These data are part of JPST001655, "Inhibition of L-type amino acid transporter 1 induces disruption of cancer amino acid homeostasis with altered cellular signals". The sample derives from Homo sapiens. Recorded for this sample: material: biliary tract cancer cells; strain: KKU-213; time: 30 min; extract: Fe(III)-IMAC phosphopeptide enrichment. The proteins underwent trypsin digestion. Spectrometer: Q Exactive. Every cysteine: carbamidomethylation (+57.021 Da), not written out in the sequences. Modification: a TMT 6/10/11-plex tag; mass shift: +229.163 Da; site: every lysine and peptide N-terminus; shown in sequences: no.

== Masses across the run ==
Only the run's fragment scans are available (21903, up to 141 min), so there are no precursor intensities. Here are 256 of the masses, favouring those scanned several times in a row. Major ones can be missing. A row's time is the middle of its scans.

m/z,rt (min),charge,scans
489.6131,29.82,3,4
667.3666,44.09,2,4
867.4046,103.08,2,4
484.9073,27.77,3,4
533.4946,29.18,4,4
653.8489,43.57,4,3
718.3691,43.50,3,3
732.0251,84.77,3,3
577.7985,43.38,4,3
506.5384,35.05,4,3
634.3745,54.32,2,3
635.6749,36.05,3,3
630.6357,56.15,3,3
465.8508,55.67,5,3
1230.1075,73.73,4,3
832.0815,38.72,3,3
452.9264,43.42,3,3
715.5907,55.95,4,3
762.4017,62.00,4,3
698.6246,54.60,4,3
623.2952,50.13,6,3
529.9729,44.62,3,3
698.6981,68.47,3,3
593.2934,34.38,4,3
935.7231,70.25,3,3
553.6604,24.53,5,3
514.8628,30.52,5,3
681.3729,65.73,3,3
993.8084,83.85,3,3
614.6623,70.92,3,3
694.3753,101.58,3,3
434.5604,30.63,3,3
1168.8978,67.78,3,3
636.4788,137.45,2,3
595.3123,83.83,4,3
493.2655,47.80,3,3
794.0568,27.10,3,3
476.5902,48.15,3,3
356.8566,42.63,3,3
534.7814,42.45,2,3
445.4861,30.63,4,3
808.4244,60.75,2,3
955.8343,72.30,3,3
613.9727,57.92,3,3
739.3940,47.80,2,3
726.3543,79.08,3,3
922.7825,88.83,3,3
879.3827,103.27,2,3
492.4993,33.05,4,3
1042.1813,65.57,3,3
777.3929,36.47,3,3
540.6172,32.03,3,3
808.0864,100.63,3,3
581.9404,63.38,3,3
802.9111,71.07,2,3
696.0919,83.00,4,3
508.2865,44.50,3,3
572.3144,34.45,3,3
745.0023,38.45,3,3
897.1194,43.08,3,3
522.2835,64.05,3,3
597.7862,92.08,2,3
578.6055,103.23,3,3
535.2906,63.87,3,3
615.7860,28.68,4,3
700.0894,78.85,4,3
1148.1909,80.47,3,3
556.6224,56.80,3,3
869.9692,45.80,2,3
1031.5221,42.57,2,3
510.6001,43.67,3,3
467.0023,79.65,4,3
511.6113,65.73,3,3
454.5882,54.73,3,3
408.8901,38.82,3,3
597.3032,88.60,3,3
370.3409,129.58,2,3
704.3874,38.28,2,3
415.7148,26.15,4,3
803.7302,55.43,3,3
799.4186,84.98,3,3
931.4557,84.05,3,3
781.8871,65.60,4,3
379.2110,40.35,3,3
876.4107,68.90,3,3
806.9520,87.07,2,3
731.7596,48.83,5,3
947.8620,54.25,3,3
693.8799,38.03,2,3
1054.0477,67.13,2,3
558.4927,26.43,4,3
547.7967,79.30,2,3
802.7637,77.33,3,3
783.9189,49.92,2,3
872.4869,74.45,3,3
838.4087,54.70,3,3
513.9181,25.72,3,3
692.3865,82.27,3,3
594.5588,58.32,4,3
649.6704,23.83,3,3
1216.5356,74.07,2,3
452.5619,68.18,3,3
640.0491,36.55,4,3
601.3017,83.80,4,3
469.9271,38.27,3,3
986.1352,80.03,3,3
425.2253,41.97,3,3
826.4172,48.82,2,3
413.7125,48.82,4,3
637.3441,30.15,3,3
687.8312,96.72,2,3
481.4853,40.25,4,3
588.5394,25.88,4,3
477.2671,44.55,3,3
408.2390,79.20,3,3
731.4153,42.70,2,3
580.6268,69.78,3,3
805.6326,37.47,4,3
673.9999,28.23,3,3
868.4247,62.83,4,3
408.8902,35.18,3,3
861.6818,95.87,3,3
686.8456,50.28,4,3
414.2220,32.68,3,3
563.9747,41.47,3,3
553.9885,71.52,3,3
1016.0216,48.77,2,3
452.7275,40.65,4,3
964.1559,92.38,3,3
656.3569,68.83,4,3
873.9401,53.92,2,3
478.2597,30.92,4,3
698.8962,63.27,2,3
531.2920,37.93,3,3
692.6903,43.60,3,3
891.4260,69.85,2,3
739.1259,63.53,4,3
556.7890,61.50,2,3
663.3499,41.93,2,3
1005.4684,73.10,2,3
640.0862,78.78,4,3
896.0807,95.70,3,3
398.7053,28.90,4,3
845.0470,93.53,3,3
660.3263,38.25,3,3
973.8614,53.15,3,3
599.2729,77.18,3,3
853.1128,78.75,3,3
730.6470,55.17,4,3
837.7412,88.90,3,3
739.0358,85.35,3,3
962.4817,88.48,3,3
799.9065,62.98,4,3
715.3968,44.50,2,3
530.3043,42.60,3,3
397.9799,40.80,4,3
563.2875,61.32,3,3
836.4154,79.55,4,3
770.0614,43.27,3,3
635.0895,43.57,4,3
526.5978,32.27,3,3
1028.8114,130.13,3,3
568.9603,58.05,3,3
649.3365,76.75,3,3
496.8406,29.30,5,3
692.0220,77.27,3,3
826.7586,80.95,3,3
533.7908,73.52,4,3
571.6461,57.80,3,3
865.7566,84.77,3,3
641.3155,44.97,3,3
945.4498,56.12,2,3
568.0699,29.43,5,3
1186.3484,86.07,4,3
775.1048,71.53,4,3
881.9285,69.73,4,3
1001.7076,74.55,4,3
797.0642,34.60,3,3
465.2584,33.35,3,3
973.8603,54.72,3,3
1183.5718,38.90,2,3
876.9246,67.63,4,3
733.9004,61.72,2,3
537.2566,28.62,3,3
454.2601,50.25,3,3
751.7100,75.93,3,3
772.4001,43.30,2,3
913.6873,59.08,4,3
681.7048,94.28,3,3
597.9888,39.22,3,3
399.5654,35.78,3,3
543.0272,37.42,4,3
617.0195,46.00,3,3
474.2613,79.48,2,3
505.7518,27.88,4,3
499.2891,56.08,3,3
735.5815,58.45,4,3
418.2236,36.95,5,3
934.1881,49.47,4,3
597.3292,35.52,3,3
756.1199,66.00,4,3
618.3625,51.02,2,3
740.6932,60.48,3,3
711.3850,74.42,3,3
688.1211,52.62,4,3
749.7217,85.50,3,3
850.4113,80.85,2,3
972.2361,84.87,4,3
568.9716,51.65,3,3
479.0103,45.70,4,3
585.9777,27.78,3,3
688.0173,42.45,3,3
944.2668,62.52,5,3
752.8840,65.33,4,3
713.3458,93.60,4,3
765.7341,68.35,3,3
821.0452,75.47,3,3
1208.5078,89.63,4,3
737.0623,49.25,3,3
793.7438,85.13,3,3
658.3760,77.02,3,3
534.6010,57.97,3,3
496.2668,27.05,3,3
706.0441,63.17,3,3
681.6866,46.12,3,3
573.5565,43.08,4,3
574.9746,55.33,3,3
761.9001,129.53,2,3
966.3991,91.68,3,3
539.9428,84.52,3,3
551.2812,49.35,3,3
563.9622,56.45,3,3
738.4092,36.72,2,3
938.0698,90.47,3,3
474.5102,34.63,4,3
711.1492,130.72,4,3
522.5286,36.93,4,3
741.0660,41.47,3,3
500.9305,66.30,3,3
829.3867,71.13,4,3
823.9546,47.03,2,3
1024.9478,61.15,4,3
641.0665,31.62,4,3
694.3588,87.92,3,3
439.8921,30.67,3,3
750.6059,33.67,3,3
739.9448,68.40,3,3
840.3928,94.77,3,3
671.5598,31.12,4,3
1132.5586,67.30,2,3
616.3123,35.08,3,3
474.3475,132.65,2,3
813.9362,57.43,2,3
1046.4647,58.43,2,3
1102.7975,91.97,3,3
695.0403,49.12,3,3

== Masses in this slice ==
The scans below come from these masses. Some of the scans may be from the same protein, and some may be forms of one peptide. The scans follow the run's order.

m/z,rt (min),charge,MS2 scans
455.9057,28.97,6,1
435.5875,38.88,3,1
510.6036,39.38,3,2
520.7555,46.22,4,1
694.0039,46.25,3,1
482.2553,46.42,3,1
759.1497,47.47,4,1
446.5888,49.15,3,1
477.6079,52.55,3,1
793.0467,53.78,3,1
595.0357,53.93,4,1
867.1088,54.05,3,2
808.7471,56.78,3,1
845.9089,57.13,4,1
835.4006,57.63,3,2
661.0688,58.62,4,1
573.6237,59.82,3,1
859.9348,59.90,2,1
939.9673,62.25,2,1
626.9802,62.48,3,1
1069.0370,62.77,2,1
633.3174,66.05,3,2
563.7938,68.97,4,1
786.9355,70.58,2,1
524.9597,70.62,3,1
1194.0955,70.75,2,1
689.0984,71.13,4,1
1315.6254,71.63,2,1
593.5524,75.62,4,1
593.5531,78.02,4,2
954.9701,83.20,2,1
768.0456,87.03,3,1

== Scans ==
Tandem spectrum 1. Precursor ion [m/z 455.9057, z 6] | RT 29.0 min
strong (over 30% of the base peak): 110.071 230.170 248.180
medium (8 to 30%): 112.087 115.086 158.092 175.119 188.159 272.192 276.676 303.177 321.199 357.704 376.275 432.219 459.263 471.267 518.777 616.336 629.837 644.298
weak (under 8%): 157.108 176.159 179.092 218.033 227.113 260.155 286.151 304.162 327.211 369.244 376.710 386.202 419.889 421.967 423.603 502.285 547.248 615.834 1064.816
First choice: unidentified

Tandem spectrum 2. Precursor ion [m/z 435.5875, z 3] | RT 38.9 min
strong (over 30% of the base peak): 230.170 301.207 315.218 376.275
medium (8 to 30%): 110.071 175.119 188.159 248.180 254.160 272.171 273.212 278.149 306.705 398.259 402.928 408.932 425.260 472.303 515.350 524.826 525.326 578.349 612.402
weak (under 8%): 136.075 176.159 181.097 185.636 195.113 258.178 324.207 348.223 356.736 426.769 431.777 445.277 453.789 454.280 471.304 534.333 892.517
First choice: APPT[+79.9663]PRK (85%); or anything else (15%)
Source protein: PHD finger protein 10 (PHF10, Q8WUB8)
Peaks accounted for:
y1: 376.275
y3^2+: 315.218
b1: 301.207
b2: 398.259
y2-NH3: 515.350
y2-NH3^2+: 258.178
y3-NH3: 612.402
y3-NH3^2+: 306.705
y4-H3PO4^2+: 356.736
y6-H3PO4^2+: 453.789
b4-H3PO4: 578.349
a1: 273.212
precursor-H3PO4^3+: 402.928
int PP: 195.113
int PR: 254.160
whole tag: 230.170

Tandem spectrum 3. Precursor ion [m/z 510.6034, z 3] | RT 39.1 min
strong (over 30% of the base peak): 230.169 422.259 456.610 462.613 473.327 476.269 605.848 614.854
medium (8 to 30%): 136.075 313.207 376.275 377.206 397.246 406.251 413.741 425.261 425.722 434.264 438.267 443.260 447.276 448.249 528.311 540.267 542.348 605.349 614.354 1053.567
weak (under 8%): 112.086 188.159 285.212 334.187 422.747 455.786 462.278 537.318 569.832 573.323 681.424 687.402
First choice: M[+15.9949]YPPRS[+79.9663]PK (99%)
Source protein: Ataxin-2-like protein (ATXN2L, Q8WWM7)
Peaks accounted for:
y1: 376.275
y2: 473.327
b1: 377.206
b2: 540.267
y3-H3PO4: 542.348
y7-H3PO4^2+: 528.311
b2-CH4SO: 476.269
b3-CH4SO: 573.323
immonium R-NH3: 112.086
immonium Y: 136.075
whole tag: 230.169

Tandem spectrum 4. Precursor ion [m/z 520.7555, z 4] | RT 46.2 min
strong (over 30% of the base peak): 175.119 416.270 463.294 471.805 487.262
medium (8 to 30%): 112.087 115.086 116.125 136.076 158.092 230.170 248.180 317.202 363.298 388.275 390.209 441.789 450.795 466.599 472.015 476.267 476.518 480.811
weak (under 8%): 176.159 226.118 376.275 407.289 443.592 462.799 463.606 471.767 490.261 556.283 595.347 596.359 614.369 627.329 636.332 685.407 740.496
First choice: SVPTAY[+79.9663]RVSRS[+79.9663]PGASR (50%); or SVPTAYRVS[+79.9663]RS[+79.9663]PGASR (40%)
Source protein: Splicing factor, suppressor of white-apricot homolog (SFSWAP, Q12872)
Peaks accounted for, taking the likeliest candidate:
y1: 175.119
y4: 390.209
y5: 487.262
b1: 317.202
b2: 416.270
b4: 614.369
b5: 685.407
y1-NH3: 158.092
y6-H3PO4: 556.283
b4-H2O: 596.359
a2: 388.275
int PGA: 226.118
immonium R-NH3: 112.087
immonium Y: 136.076
whole tag: 230.170

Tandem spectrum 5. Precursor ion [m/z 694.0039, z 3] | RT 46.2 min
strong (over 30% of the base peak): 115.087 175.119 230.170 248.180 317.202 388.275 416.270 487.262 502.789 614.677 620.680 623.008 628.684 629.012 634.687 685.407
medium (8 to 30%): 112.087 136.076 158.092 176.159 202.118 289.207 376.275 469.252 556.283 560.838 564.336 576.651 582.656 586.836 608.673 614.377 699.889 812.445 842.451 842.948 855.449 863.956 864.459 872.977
First choice: SVPTAYRVS[+79.9663]RS[+79.9663]PGASR (90%); or SVPTAY[+79.9663]RVSRS[+79.9663]PGASR (5%)
Source protein: Splicing factor, suppressor of white-apricot homolog (SFSWAP, Q12872)
Peaks accounted for, taking the likeliest candidate:
y1: 175.119
y5: 487.262
b1: 317.202
b2: 416.270
b5: 685.407
b7^2+: 502.789
y1-NH3: 158.092
y5-H2O: 469.252
y6-H3PO4: 556.283
b9-H3PO4^2+: 586.836
a1: 289.207
a2: 388.275
immonium R-NH3: 112.087
immonium Y: 136.076
whole tag: 230.170

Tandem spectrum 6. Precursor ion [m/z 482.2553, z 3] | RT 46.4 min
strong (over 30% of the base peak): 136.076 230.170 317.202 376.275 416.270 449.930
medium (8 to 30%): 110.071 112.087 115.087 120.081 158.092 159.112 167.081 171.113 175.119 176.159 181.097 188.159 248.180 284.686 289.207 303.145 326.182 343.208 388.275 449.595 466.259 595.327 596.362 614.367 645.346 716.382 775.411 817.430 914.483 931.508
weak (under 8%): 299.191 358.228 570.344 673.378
Compared with scan 5, the neutral mass is about 635.25 Da lighter. The peaks in common include that scan's b1, b2 and y1.
First choice: SVPTAYRVS[+79.9663]R (80%); or SVPT[+79.9663]AYRVSR (5%)
Source protein: Splicing factor, suppressor of white-apricot homolog (SFSWAP, Q12872)
Peaks accounted for, taking the likeliest candidate:
y1: 175.119
b1: 317.202
b2: 416.270
b4: 614.367
y1-NH3: 158.092
y3-H3PO4: 343.208
y8-H3PO4: 931.508
y8-H3PO4^2+: 466.259
b4-H2O: 596.362
a1: 289.207
a2: 388.275
precursor-H3PO4^3+: 449.595
immonium R-NH3: 112.087
immonium Y: 136.076
whole tag: 230.170
precursor-H3PO4^3+ M+1: 449.930

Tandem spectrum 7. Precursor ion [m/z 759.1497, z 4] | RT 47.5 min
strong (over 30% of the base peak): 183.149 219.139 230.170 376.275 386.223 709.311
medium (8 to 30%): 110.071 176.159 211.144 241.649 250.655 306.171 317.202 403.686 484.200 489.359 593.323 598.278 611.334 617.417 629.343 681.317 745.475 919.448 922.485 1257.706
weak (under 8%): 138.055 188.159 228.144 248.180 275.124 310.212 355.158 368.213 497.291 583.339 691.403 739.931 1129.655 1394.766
First choice: SS[+79.9663]PQPLVATPSQHHQQQQQQIK (98%)
Source protein: CXXC-type zinc finger protein 1 (CXXC1, Q9P0U4)
Peaks accounted for:
y1: 376.275
y2: 489.359
y3: 617.417
y4: 745.475
y7: 1129.655
y8: 1257.706
y9: 1394.766
y13^2+: 922.485
b1: 317.202
b2: 484.200
b4: 709.311
b6: 919.448
b2-H3PO4: 386.223
b4-H3PO4: 611.334
a4: 681.317
int PL-CO: 183.149
int PL: 211.144
int HH: 275.124
int PLV: 310.212
immonium H: 110.071
whole tag: 230.170

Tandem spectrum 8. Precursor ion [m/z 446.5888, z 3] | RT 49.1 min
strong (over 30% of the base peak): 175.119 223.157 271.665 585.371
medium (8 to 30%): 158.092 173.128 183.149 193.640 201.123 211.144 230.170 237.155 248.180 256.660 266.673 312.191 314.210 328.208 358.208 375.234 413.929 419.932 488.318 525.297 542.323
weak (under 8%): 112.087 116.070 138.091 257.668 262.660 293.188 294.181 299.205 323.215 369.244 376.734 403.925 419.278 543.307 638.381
First choice: RSS[+79.9663]IPITVR (90%); or RS[+79.9663]SIPITVR (5%)
Source protein: DNA replication licensing factor MCM5 (MCM5, P33992)
Peaks accounted for, taking the likeliest candidate:
y1: 175.119
y3: 375.234
y4: 488.318
y5: 585.371
y5^2+: 293.188
b1^2+: 193.640
b2^2+: 237.155
y1-NH3: 158.092
y3-NH3: 358.208
b3-H3PO4: 542.323
b3-H3PO4^2+: 271.665
b4-H3PO4^2+: 328.208
b5-H3PO4^2+: 376.734
precursor-H3PO4^3+: 413.929
int TV-CO: 173.128
int IP-CO: 183.149
int TV: 201.123
int IP: 211.144
int PIT-H2O: 294.181
int PIT: 312.191
immonium R-NH3: 112.087
whole tag: 230.170

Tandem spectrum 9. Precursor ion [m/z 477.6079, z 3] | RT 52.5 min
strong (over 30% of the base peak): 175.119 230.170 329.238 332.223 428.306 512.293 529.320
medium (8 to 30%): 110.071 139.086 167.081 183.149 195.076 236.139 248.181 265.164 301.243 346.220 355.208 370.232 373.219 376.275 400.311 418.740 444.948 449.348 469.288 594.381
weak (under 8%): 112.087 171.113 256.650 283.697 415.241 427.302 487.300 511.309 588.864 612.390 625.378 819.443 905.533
First choice: VVPS[+79.9663]PLPTRR (99%)
Source protein: Calcium-regulated heat-stable protein 1 (CARHSP1, Q9Y2V2)
Peaks accounted for:
y1: 175.119
y4: 529.320
y4^2+: 265.164
y6^2+: 370.232
b1: 329.238
b2: 428.306
y3-NH3: 415.241
y4-H2O: 511.309
y4-NH3: 512.293
y4-NH3^2+: 256.650
y5-NH3: 625.378
y8-H3PO4: 905.533
b4-H3PO4: 594.381
a1: 301.243
a2: 400.311
precursor-H3PO4^3+: 444.948
int PTR: 355.208
immonium R-NH3: 112.087
whole tag: 230.170

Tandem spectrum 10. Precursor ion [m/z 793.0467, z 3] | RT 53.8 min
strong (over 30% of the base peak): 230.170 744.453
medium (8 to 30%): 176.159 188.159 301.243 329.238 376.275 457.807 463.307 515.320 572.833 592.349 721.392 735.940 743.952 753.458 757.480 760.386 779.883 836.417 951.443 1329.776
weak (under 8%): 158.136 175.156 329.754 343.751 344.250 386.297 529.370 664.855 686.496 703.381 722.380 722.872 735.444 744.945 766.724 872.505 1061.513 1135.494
First choice: VKLDDDS[+79.9663]DDDEESK (99%)
Source protein: Splicing factor, suppressor of white-apricot homolog (SFSWAP, Q12872)
Peaks accounted for:
y1: 376.275
y2: 463.307
y3: 592.349
y4: 721.392
y5: 836.417
y6: 951.443
b1: 329.238
b2: 686.496
b2^2+: 343.751
b4^2+: 457.807
b5^2+: 515.320
b6^2+: 572.833
y4-H2O: 703.381
y8-H3PO4: 1135.494
b8-H3PO4^2+: 664.855
b10-H3PO4^2+: 779.883
a1: 301.243
precursor-H3PO4^3+: 760.386
whole tag: 230.170

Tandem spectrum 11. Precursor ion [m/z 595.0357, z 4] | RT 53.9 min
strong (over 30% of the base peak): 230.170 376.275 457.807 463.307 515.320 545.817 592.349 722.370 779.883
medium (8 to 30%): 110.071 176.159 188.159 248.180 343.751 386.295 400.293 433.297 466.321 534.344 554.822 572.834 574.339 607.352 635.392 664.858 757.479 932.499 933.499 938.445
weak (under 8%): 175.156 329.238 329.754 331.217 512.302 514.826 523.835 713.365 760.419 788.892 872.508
Same neutral mass as scan 10, in a different charge state and at about the same time. The peaks in common include that scan's b1, b2^2+, b4^2+, b5^2+, b6^2+, y1, y2 and y3.
First choice: VKLDDDS[+79.9663]DDDEESK (99%)
Source protein: Splicing factor, suppressor of white-apricot homolog (SFSWAP, Q12872)
Peaks accounted for:
y1: 376.275
y2: 463.307
y3: 592.349
b1: 329.238
b2^2+: 343.751
b3^2+: 400.293
b4^2+: 457.807
b5^2+: 515.320
b6^2+: 572.834
y3-H2O: 574.339
b8-H3PO4^2+: 664.858
b9-H3PO4^2+: 722.370
b10-H3PO4^2+: 779.883
whole tag: 230.170

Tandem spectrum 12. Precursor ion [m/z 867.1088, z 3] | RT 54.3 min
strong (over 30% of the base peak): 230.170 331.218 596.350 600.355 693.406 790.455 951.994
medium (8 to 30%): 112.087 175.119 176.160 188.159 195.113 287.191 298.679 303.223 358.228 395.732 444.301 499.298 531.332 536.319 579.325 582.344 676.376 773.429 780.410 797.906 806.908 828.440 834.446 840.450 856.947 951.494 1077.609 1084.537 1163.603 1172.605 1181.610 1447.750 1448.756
First choice: TLSS[+79.9663]PSNRPSGETSVPPPPAVGR (98%)
Source protein: Ataxin-2-like protein (ATXN2L, Q8WWM7)
Peaks accounted for:
y1: 175.119
y5: 499.298
y6: 596.350
y6^2+: 298.679
y7: 693.406
y8: 790.455
y8^2+: 395.732
y11: 1077.609
y15: 1447.750
y19^2+: 951.494
b1: 331.218
b2: 444.301
b3: 531.332
y6-NH3: 579.325
y7-NH3: 676.376
y8-NH3: 773.429
b4-H3PO4: 600.355
b14-H3PO4^2+: 806.908
a1: 303.223
precursor-H3PO4^3+: 834.446
int PP: 195.113
immonium R-NH3: 112.087
whole tag: 230.170
y19^2+ M+1: 951.994
y15 M+1: 1448.756

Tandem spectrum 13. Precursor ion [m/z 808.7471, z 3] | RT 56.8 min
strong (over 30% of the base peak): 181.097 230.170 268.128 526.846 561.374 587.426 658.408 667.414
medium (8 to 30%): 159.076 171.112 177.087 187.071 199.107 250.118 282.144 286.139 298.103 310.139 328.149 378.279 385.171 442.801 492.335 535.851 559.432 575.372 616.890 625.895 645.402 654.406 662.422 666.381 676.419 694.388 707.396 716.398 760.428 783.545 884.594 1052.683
First choice: KPVTVS[+79.9663]PTTPTSPTEGEAS (98%)
Source protein: Cytoplasmic dynein 1 light intermediate chain 1 (DYNC1LI1, Q9Y6G9)
Peaks accounted for:
y2: 177.087
b1: 587.426
b3: 783.545
b4: 884.594
b4^2+: 442.801
b5^2+: 492.335
y2-H2O: 159.076
b6-H3PO4: 1052.683
b6-H3PO4^2+: 526.846
b7-H3PO4^2+: 575.372
b8-H3PO4^2+: 625.895
b9-H3PO4^2+: 676.419
b9-H2O^2+: 716.398
a1: 559.432
int PT-CO: 171.112
int PT-H2O: 181.097
int EG: 187.071
int PT: 199.107
int PTS-H2O: 268.128
int PTS: 286.139
int PTE-H2O: 310.139
int PTE: 328.149
int PTEG: 385.171
whole tag: 230.170

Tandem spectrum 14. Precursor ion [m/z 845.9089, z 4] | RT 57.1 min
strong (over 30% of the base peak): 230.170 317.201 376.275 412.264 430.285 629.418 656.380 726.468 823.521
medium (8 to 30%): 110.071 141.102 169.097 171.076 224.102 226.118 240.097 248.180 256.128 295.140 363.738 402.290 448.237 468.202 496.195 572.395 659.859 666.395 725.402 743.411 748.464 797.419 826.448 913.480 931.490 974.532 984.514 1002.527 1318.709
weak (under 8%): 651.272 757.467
First choice: SLPESTSAPASGPSDGS[+79.9663]PQPCTHPPGPVK (55%); or SLPESTSAPAS[+79.9663]GPSDGSPQPCTHPPGPVK (20%); or SLPESTSAPASGPS[+79.9663]DGSPQPCTHPPGPVK (15%)
Source protein: NF-kappa-B inhibitor epsilon (NFKBIE, O00221)
Peaks accounted for, taking the likeliest candidate:
y1: 376.275
y3: 572.395
y4: 629.418
y5: 726.468
y5^2+: 363.738
y6: 823.521
y6^2+: 412.264
y10: 1318.709
y10^2+: 659.859
b1: 317.201
b2: 430.285
b4: 656.380
b5: 743.411
b7: 931.490
b8: 1002.527
b5-H2O: 725.402
b6-H2O: 826.448
b7-H2O: 913.480
b8-H2O: 984.514
a2: 402.290
a8: 974.532
int AP-CO: 141.102
int AP: 169.097
int PQ: 226.118
int SAP: 256.128
int PCTH: 496.195
immonium H: 110.071
whole tag: 230.170

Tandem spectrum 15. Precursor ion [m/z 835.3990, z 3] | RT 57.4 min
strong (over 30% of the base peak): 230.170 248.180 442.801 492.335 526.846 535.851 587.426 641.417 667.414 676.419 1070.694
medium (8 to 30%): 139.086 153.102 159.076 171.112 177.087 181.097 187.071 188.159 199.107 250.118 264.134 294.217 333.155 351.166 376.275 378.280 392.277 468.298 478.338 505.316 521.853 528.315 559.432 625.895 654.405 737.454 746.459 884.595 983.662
First choice: KPVTVSPT[+79.9663]TPTS[+79.9663]PTEGEAS (35%); or KPVTVSPTT[+79.9663]PTS[+79.9663]PTEGEAS (25%); or KPVTVSPT[+79.9663]TPTSPT[+79.9663]EGEAS (10%); or KPVTVSPTT[+79.9663]PTSPT[+79.9663]EGEAS (5%); or anything else (25%)
Source protein: Cytoplasmic dynein 1 light intermediate chain 1 (DYNC1LI1, Q9Y6G9), if the peptide is right
Peaks accounted for, taking the likeliest candidate:
y2: 177.087
b1: 587.426
b1^2+: 294.217
b3^2+: 392.277
b4: 884.595
b4^2+: 442.801
b5: 983.662
b5^2+: 492.335
b6: 1070.694
b6^2+: 535.851
y2-H2O: 159.076
b6-H2O^2+: 526.846
b8-H3PO4^2+: 625.895
b9-H3PO4^2+: 676.419
a1: 559.432
int TP-CO: 171.112
int TP-H2O: 181.097
int EG: 187.071
int TP: 199.107
whole tag: 230.170

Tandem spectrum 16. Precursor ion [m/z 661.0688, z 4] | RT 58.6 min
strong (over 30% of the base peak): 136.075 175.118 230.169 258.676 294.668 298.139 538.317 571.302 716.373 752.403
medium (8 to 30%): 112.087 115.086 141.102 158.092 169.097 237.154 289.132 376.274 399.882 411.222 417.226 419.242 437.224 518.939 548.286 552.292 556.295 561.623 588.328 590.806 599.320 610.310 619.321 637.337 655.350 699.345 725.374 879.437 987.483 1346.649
First choice: SRDPGMVRS[+79.9663]PQNQYPAELMR (99%)
Source protein: DNA replication licensing factor MCM7 (MCM7, P33993)
Peaks accounted for:
y1: 175.118
y3: 419.242
y4: 548.286
y5: 619.321
y6: 716.373
y7: 879.437
y11: 1346.649
b2^2+: 237.154
b3: 588.328
b3^2+: 294.668
b6^2+: 437.224
y1-NH3: 158.092
y2-NH3: 289.132
y6-NH3: 699.345
b3-NH3: 571.302
b5-NH3: 725.374
b8-NH3^2+: 556.295
b9-H3PO4^2+: 599.320
int PA-CO: 141.102
int PA: 169.097
int PAE: 298.139
int PAEL: 411.222
immonium R-NH3: 112.087
immonium Y: 136.075
whole tag: 230.169

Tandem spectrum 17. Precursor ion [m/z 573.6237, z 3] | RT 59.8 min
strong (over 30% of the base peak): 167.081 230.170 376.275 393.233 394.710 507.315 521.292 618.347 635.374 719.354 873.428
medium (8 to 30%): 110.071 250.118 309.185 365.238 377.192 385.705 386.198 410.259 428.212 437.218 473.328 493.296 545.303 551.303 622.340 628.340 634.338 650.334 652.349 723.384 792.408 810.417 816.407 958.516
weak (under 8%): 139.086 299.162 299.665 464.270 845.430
First choice: YQES[+79.9663]PGIQMK (99%)
Source protein: Probable ATP-dependent RNA helicase DDX20 (DDX20, Q9UHI6)
Peaks accounted for:
y1: 376.275
y2: 507.315
y3: 635.374
b1: 393.233
b2: 521.292
b3: 650.334
y3-NH3: 618.347
b4-H3PO4: 719.354
b5-H3PO4: 816.407
b6-H3PO4: 873.428
a1: 365.238
a2: 493.296
a3: 622.340
whole tag: 230.170

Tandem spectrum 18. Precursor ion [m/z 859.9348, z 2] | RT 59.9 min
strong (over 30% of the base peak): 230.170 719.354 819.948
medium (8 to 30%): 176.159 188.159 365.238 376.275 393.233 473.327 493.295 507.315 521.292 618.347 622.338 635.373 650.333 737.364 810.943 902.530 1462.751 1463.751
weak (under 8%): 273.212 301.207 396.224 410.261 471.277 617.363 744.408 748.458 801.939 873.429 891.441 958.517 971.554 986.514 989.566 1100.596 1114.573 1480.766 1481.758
The same neutral mass as scan 17, in a different charge state and at about the same time. The peaks in common include that scan's b1, b2, b3, y1, y2 and y3.
First choice: YQES[+79.9663]PGIQMK (99%)
Source protein: Probable ATP-dependent RNA helicase DDX20 (DDX20, Q9UHI6)
Peaks accounted for:
y1: 376.275
y2: 507.315
y3: 635.373
y4: 748.458
y6: 902.530
b1: 393.233
b2: 521.292
b3: 650.333
y3-H2O: 617.363
y3-NH3: 618.347
y7-H3PO4: 971.554
y8-H3PO4: 1100.596
b4-H3PO4: 719.354
b6-H3PO4: 873.429
b7-H3PO4: 986.514
b8-H3PO4: 1114.573
a1: 365.238
a2: 493.295
a3: 622.338
precursor-H3PO4^2+: 810.943
int PGIQ: 396.224
whole tag: 230.170

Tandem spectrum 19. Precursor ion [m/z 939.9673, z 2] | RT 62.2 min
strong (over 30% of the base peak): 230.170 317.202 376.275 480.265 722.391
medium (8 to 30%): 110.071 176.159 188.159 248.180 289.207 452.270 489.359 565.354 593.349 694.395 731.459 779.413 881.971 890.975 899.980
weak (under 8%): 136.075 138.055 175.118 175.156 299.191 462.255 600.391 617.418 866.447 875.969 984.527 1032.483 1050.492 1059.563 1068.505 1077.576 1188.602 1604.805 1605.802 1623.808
First choice: SYLEGSS[+79.9663]DNQLK (95%); or SYLEGS[+79.9663]SDNQLK (5%)
Source protein: Probable ATP-dependent RNA helicase DDX20 (DDX20, Q9UHI6)
Peaks accounted for, taking the likeliest candidate:
y1: 376.275
y2: 489.359
y3: 617.418
y4: 731.459
b1: 317.202
b2: 480.265
b3: 593.349
b4: 722.391
b5: 779.413
b6: 866.447
y3-NH3: 600.391
y8-H3PO4: 1059.563
y9-H3PO4: 1188.602
b2-H2O: 462.255
b8-H3PO4: 1050.492
a1: 289.207
a2: 452.270
a3: 565.354
a4: 694.395
precursor-H3PO4^2+: 890.975
immonium Y: 136.075
whole tag: 230.170

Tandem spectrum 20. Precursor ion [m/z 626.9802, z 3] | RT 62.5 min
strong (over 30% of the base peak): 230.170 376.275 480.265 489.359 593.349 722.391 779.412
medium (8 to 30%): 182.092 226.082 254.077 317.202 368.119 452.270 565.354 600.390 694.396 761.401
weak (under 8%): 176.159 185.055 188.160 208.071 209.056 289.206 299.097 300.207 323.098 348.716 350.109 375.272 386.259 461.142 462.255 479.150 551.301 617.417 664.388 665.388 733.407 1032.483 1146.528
The same neutral mass as scan 19, at another charge and at about the same time. Recurring here: that scan's b1, b2, b3, b4, b5, y1, y2 and y3.
First choice: SYLEGSS[+79.9663]DNQLK (75%); or SYLEGS[+79.9663]SDNQLK (25%)
Source protein: Probable ATP-dependent RNA helicase DDX20 (DDX20, Q9UHI6)
Peaks accounted for, taking the likeliest candidate:
y1: 376.275
y2: 489.359
y3: 617.417
b1: 317.202
b2: 480.265
b3: 593.349
b4: 722.391
b5: 779.412
y3-NH3: 600.390
b2-H2O: 462.255
b5-H2O: 761.401
a1: 289.206
a2: 452.270
a3: 565.354
a4: 694.396
whole tag: 230.170

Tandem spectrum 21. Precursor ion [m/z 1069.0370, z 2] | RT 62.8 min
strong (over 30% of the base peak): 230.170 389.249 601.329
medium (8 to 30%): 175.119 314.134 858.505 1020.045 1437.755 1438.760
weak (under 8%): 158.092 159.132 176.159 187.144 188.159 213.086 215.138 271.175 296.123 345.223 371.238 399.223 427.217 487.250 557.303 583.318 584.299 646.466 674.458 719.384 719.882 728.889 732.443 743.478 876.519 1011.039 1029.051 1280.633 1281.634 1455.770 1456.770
First choice: SKSDS[+79.9663]YTLDPDTLR isolated at M+1 (55%); or SKSDSYT[+79.9663]LDPDTLR isolated at M+1 (25%); or SKS[+79.9663]DSYTLDPDTLR isolated at M+1 (5%)
Source protein: E3 ubiquitin-protein ligase MYCBP2 (MYCBP2, O75592)
Peaks accounted for, taking the likeliest candidate:
y1: 175.119
y3: 389.249
y5: 601.329
b2: 674.458
b4: 876.519
y1-NH3: 158.092
y2-NH3: 271.175
y3-H2O: 371.238
y4-NH3: 487.250
y5-H2O: 583.318
y5-NH3: 584.299
b3-H2O: 743.478
b4-H2O: 858.505
b9-H3PO4: 1437.755
b9-H3PO4^2+: 719.384
a2: 646.466
int TL-CO: 187.144
int DP: 213.086
int TL: 215.138
int PDT-H2O: 296.123
int PDT: 314.134
int TLDP: 427.217
whole tag: 230.170
b9-H3PO4^2+ M+1: 719.882
b9-H3PO4 M+1: 1438.760

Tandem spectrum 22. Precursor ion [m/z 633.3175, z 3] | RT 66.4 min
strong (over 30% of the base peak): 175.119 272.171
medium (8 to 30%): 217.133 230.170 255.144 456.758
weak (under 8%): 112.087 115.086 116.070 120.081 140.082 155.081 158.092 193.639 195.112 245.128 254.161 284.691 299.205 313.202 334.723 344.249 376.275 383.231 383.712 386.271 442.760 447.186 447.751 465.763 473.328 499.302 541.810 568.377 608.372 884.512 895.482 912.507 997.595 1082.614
First choice: RIS[+79.9663]GASELGPFSDPR (98%)
Source protein: Isoform 3 of Runt-related transcription factor 2 (RUNX2, Q13950-3)
Peaks accounted for:
y1: 175.119
y2: 272.171
b1: 386.271
b1^2+: 193.639
y1-NH3: 158.092
y2-H2O: 254.161
y2-NH3: 255.144
b3-H3PO4: 568.377
b3-H3PO4^2+: 284.691
b4-H3PO4^2+: 313.202
b7-H3PO4: 912.507
b7-H3PO4^2+: 456.758
b9-H3PO4: 1082.614
b9-H3PO4^2+: 541.810
int GP: 155.081
int PF-CO: 217.133
int PF: 245.128
int PFSD: 447.186
immonium R-NH3: 112.087
immonium F: 120.081
whole tag: 230.170

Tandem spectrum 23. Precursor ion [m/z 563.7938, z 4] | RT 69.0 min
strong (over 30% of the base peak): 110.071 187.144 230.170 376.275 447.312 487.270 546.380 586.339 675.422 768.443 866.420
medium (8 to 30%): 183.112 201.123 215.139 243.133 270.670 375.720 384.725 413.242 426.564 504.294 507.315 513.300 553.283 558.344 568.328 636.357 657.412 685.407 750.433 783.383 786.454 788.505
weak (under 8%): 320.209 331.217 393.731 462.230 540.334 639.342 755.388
First choice: LRGT[+79.9663]ADVTHDLQEMK (99%)
Source protein: Solute carrier family 2, facilitated glucose transporter member 1 (SLC2A1, P11166)
Peaks accounted for:
y1: 376.275
y2: 507.315
y3: 636.357
b6^2+: 462.230
b4-H3PO4^2+: 320.209
b6-H3PO4^2+: 413.242
b8-H3PO4^2+: 513.300
b8-H2O^2+: 553.283
b10-H3PO4^2+: 639.342
immonium H: 110.071
whole tag: 230.170

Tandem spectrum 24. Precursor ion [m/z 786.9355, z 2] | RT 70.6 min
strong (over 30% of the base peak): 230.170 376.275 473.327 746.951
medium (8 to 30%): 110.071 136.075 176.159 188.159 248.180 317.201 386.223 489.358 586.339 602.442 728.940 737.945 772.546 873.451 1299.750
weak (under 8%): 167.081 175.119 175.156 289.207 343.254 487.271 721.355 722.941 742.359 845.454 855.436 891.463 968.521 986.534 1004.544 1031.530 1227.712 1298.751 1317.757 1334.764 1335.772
First choice: SS[+79.9663]TSEGLLLK (70%); or SST[+79.9663]SEGLLLK (20%); or SSTS[+79.9663]EGLLLK (10%)
Source protein: Large ribosomal subunit protein uL1m (MRPL1, Q9BYD6)
Peaks accounted for, taking the likeliest candidate:
y1: 376.275
y2: 489.358
y3: 602.442
y5: 772.546
b1: 317.201
b2-H3PO4: 386.223
b3-H3PO4: 487.271
b7-H3PO4: 873.451
b8-H3PO4: 986.534
a1: 289.207
precursor-H3PO4^2+: 737.945
whole tag: 230.170

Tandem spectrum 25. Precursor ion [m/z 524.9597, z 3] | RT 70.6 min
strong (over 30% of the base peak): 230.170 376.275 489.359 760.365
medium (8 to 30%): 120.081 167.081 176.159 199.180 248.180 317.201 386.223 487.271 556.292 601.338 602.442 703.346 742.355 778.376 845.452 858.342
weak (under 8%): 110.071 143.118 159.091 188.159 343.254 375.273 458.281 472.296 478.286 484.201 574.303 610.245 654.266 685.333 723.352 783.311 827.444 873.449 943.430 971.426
First choice: SS[+79.9663]TSEGLLLK (90%)
Source protein: Large ribosomal subunit protein uL1m (MRPL1, Q9BYD6)
Peaks accounted for:
y1: 376.275
y2: 489.359
y3: 602.442
b1: 317.201
b2: 484.201
b6: 858.342
b7: 971.426
b2-H3PO4: 386.223
b3-H3PO4: 487.271
b4-H3PO4: 574.303
b4-H2O: 654.266
b5-H3PO4: 703.346
b5-H2O: 783.311
b6-H3PO4: 760.365
b7-H3PO4: 873.449
a7: 943.430
whole tag: 230.170

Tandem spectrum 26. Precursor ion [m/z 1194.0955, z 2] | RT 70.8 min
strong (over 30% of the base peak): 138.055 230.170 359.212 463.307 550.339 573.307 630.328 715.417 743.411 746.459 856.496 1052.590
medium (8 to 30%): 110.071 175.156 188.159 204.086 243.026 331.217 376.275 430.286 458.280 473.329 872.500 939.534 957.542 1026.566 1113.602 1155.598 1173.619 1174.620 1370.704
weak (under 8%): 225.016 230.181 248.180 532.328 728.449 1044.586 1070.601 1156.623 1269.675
First choice: EVDGLLTSEPM[+15.9949]GS[+79.9663]PVSSK (99%)
Source protein: Ataxin-2-like protein (ATXN2L, Q8WWM7)
Peaks accounted for:
y1: 376.275
y2: 463.307
y3: 550.339
y5: 746.459
b1: 359.212
b2: 458.280
b3: 573.307
b4: 630.328
b5: 743.411
b6: 856.496
b7: 957.542
b9: 1173.619
y3-H2O: 532.328
y5-H2O: 728.449
y7-H3PO4: 872.500
b7-H2O: 939.534
b8-H2O: 1026.566
b9-H2O: 1155.598
a1: 331.217
a2: 430.286
a5: 715.417
whole tag: 230.170
b9 M+1: 1174.620

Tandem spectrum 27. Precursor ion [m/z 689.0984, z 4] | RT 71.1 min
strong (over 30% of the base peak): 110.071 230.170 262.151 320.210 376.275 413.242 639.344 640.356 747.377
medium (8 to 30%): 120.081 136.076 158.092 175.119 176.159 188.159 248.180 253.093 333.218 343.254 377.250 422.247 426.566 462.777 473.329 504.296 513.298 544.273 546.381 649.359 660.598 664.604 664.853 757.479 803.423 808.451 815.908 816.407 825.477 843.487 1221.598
First choice: LRGT[+79.9663]ADVTHDLQEMKEESR (98%)
Source protein: Solute carrier family 2, facilitated glucose transporter member 1 (SLC2A1, P11166)
Peaks accounted for:
y1: 175.119
y2: 262.151
y10^2+: 747.377
y11^2+: 815.908
y11^3+: 544.273
b1: 343.254
y1-NH3: 158.092
b4-H3PO4^2+: 320.210
b6-H3PO4: 825.477
b6-H3PO4^2+: 413.242
b7-H3PO4^2+: 462.777
b8-H3PO4^2+: 513.298
b10-H3PO4^2+: 639.344
precursor-H3PO4^4+: 664.604
int HD: 253.093
immonium H: 110.071
whole tag: 230.170
precursor-H3PO4^4+ M+1: 664.853
y11^2+ M+1: 816.407

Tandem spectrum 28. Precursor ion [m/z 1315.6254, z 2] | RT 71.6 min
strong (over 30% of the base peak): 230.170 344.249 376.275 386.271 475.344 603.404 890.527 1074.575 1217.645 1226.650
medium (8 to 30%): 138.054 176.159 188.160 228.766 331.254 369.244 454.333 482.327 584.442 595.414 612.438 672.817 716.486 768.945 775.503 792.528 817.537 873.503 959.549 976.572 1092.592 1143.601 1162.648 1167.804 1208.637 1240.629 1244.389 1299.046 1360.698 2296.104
First choice: RIIYDS[+79.9663]DS[+79.9663]ESEETLQVK (90%)
Source protein: Replication factor C subunit 1 (RFC1, P35251)
Peaks accounted for:
y1: 376.275
y2: 475.344
y3: 603.404
y4: 716.486
y5: 817.537
y8: 1162.648
b1: 386.271
b3: 612.438
b4: 775.503
b5: 890.527
b2-NH3: 482.327
b3-NH3: 595.414
b5-NH3: 873.503
b6-H3PO4: 959.549
b7-H3PO4: 1074.575
a3: 584.442
whole tag: 230.170

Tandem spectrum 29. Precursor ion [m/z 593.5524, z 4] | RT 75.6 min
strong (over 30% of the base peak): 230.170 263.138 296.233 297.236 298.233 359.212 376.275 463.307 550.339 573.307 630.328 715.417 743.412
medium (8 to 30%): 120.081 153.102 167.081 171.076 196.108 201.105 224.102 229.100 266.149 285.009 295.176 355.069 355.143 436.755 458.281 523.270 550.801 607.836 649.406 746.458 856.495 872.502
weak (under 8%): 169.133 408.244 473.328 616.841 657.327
Relative to scan 26, the neutral mass is about 16.00 Da lighter. Recurring here: that scan's b3, b4, b5, b6, y1, y2, y3 and y5.
First choice: EVDGLLTSEPMGS[+79.9663]PVSSK (99%)
Source protein: Ataxin-2-like protein (ATXN2L, Q8WWM7)
Peaks accounted for:
y1: 376.275
y2: 463.307
y3: 550.339
y4: 649.406
y5: 746.458
b1: 359.212
b2: 458.281
b3: 573.307
b4: 630.328
b5: 743.412
b6: 856.495
y6-H3PO4^2+: 408.244
y7-H3PO4: 872.502
y7-H3PO4^2+: 436.755
y9-H3PO4^2+: 550.801
a5: 715.417
int PM-CO: 201.105
int PM: 229.100
whole tag: 230.170

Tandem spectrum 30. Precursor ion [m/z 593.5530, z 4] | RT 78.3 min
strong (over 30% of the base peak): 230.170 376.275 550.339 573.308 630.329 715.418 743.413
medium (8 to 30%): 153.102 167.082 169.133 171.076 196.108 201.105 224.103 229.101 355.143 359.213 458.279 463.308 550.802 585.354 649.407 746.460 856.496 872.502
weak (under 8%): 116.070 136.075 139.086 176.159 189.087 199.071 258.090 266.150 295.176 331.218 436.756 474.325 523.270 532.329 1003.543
The same precursor as scan 29, but 3 min later. The peaks in common include that scan's b4, b5, b6, y1, y2, y3, y4 and y5.
First choice: EVDGLLTSEPMGS[+79.9663]PVSSK (99%)
Source protein: Ataxin-2-like protein (ATXN2L, Q8WWM7)
Peaks accounted for:
y1: 376.275
y2: 463.308
y3: 550.339
y4: 649.407
y5: 746.460
b1: 359.213
b2: 458.279
b3: 573.308
b4: 630.329
b5: 743.413
b6: 856.496
y3-H2O: 532.329
y7-H3PO4: 872.502
y7-H3PO4^2+: 436.756
y8-H3PO4: 1003.543
y9-H3PO4^2+: 550.802
a1: 331.218
a5: 715.418
int TS-H2O: 171.076
int TS: 189.087
int PM-CO: 201.105
int PM: 229.101
whole tag: 230.170

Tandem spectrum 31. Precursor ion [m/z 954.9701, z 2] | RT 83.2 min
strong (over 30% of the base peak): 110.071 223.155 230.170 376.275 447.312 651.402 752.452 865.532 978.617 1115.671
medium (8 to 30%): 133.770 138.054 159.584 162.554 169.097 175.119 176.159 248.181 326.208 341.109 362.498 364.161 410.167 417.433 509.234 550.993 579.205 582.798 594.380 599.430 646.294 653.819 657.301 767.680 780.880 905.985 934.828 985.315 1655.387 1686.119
First choice: unassigned

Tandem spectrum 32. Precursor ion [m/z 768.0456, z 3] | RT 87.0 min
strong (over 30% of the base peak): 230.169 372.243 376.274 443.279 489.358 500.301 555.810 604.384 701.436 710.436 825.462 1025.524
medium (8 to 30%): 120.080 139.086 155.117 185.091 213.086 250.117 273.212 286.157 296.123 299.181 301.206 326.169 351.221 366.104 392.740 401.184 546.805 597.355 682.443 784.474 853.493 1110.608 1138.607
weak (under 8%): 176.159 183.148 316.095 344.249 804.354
First choice: AAAGPLDMS[+79.9663]LPST[+79.9663]PDIK (70%); or AAAGPLDMSLPS[+79.9663]T[+79.9663]PDIK (30%)
Source protein: Cyclic AMP-dependent transcription factor ATF-7 (ATF7, P17544)
Peaks accounted for, taking the likeliest candidate:
y1: 376.274
y2: 489.358
y3: 604.384
y4: 701.436
y4^2+: 351.221
b1: 301.206
b2: 372.243
b3: 443.279
b4: 500.301
b5: 597.355
b6: 710.436
b7: 825.462
y5-H3PO4: 784.474
y5-H3PO4^2+: 392.740
b9-H3PO4: 1025.524
b10-H3PO4: 1138.607
a1: 273.212
a2: 344.249
a6: 682.443
int PS: 185.091
int PD: 213.086
int PLD: 326.169
int PST[+79.9663]: 366.104
whole tag: 230.169

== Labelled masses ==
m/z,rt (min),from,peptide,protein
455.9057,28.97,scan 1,unassigned,-
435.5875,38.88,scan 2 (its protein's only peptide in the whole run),APPT[+79.9663]PRK,PHF10 (rests on one peptide)
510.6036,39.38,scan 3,M[+15.9949]YPPRS[+79.9663]PK,ATXN2L
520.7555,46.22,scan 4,SVPTAY[+79.9663]RVSRS[+79.9663]PGASR (site uncertain),SFSWAP
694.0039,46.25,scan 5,SVPTAYRVS[+79.9663]RS[+79.9663]PGASR (site uncertain),SFSWAP
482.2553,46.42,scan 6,SVPTAYRVS[+79.9663]R (site uncertain),SFSWAP
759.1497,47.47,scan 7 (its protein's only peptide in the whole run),SS[+79.9663]PQPLVATPSQHHQQQQQQIK,CXXC1 (rests on one peptide)
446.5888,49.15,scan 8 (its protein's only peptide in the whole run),RSS[+79.9663]IPITVR (site uncertain),MCM5 (rests on one peptide)
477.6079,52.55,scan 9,VVPS[+79.9663]PLPTRR,CARHSP1
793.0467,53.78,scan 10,VKLDDDS[+79.9663]DDDEESK,SFSWAP
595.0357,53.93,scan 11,VKLDDDS[+79.9663]DDDEESK,SFSWAP
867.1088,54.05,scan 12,TLSS[+79.9663]PSNRPSGETSVPPPPAVGR,ATXN2L
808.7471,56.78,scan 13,KPVTVS[+79.9663]PTTPTSPTEGEAS,DYNC1LI1
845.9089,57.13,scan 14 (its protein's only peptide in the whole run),SLPESTSAPASGPSDGS[+79.9663]PQPCTHPPGPVK (site uncertain),NFKBIE (rests on one peptide)
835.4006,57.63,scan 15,KPVTVSPT[+79.9663]TPTS[+79.9663]PTEGEAS (only a guess),"DYNC1LI1, if the peptide is right"
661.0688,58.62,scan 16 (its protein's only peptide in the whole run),SRDPGMVRS[+79.9663]PQNQYPAELMR,MCM7 (rests on one peptide)
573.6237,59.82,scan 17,YQES[+79.9663]PGIQMK,DDX20
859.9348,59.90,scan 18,YQES[+79.9663]PGIQMK,DDX20
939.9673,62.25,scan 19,SYLEGSS[+79.9663]DNQLK (site uncertain),DDX20
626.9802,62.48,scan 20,SYLEGSS[+79.9663]DNQLK (site uncertain),DDX20
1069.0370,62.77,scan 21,SKSDS[+79.9663]YTLDPDTLR isolated at M+1 (site uncertain),MYCBP2
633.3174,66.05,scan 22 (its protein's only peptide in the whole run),RIS[+79.9663]GASELGPFSDPR,RUNX2 (rests on one peptide)
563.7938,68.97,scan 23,LRGT[+79.9663]ADVTHDLQEMK,SLC2A1
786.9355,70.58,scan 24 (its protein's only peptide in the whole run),SS[+79.9663]TSEGLLLK (site uncertain),MRPL1 (rests on one peptide)
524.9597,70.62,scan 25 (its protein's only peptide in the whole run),SS[+79.9663]TSEGLLLK,MRPL1 (rests on one peptide)
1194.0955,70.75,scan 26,EVDGLLTSEPM[+15.9949]GS[+79.9663]PVSSK,ATXN2L
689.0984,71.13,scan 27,LRGT[+79.9663]ADVTHDLQEMKEESR,SLC2A1
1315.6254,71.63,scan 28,RIIYDS[+79.9663]DS[+79.9663]ESEETLQVK,RFC1
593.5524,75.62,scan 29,EVDGLLTSEPMGS[+79.9663]PVSSK,ATXN2L
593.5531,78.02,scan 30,EVDGLLTSEPMGS[+79.9663]PVSSK,ATXN2L
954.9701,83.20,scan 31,unassigned,-
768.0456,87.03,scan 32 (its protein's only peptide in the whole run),AAAGPLDMS[+79.9663]LPST[+79.9663]PDIK (site uncertain),ATF7 (rests on one peptide)

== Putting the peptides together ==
- Scans 3, 12, 26, 29 and 30: 3 peptides of Ataxin-2-like protein (ATXN2L, Q8WWM7). These scans cover residues 421-451 and 582-599 of its 1075 residues.
- Scans 4, 5, 6, 10 and 11: 3 peptides of Splicing factor, suppressor of white-apricot homolog (SFSWAP, Q12872). These scans cover residues 598-611 and 824-839 of its 951 residues.
- Scans 17, 18, 19 and 20: 2 peptides of Probable ATP-dependent RNA helicase DDX20 (DDX20, Q9UHI6). These scans cover residues 672-683 and 711-720 of its 824 residues.
- Scans 23 and 27: 2 peptides of Solute carrier family 2, facilitated glucose transporter member 1 (SLC2A1, P11166). These scans cover residues 231-249 of its 492 residues.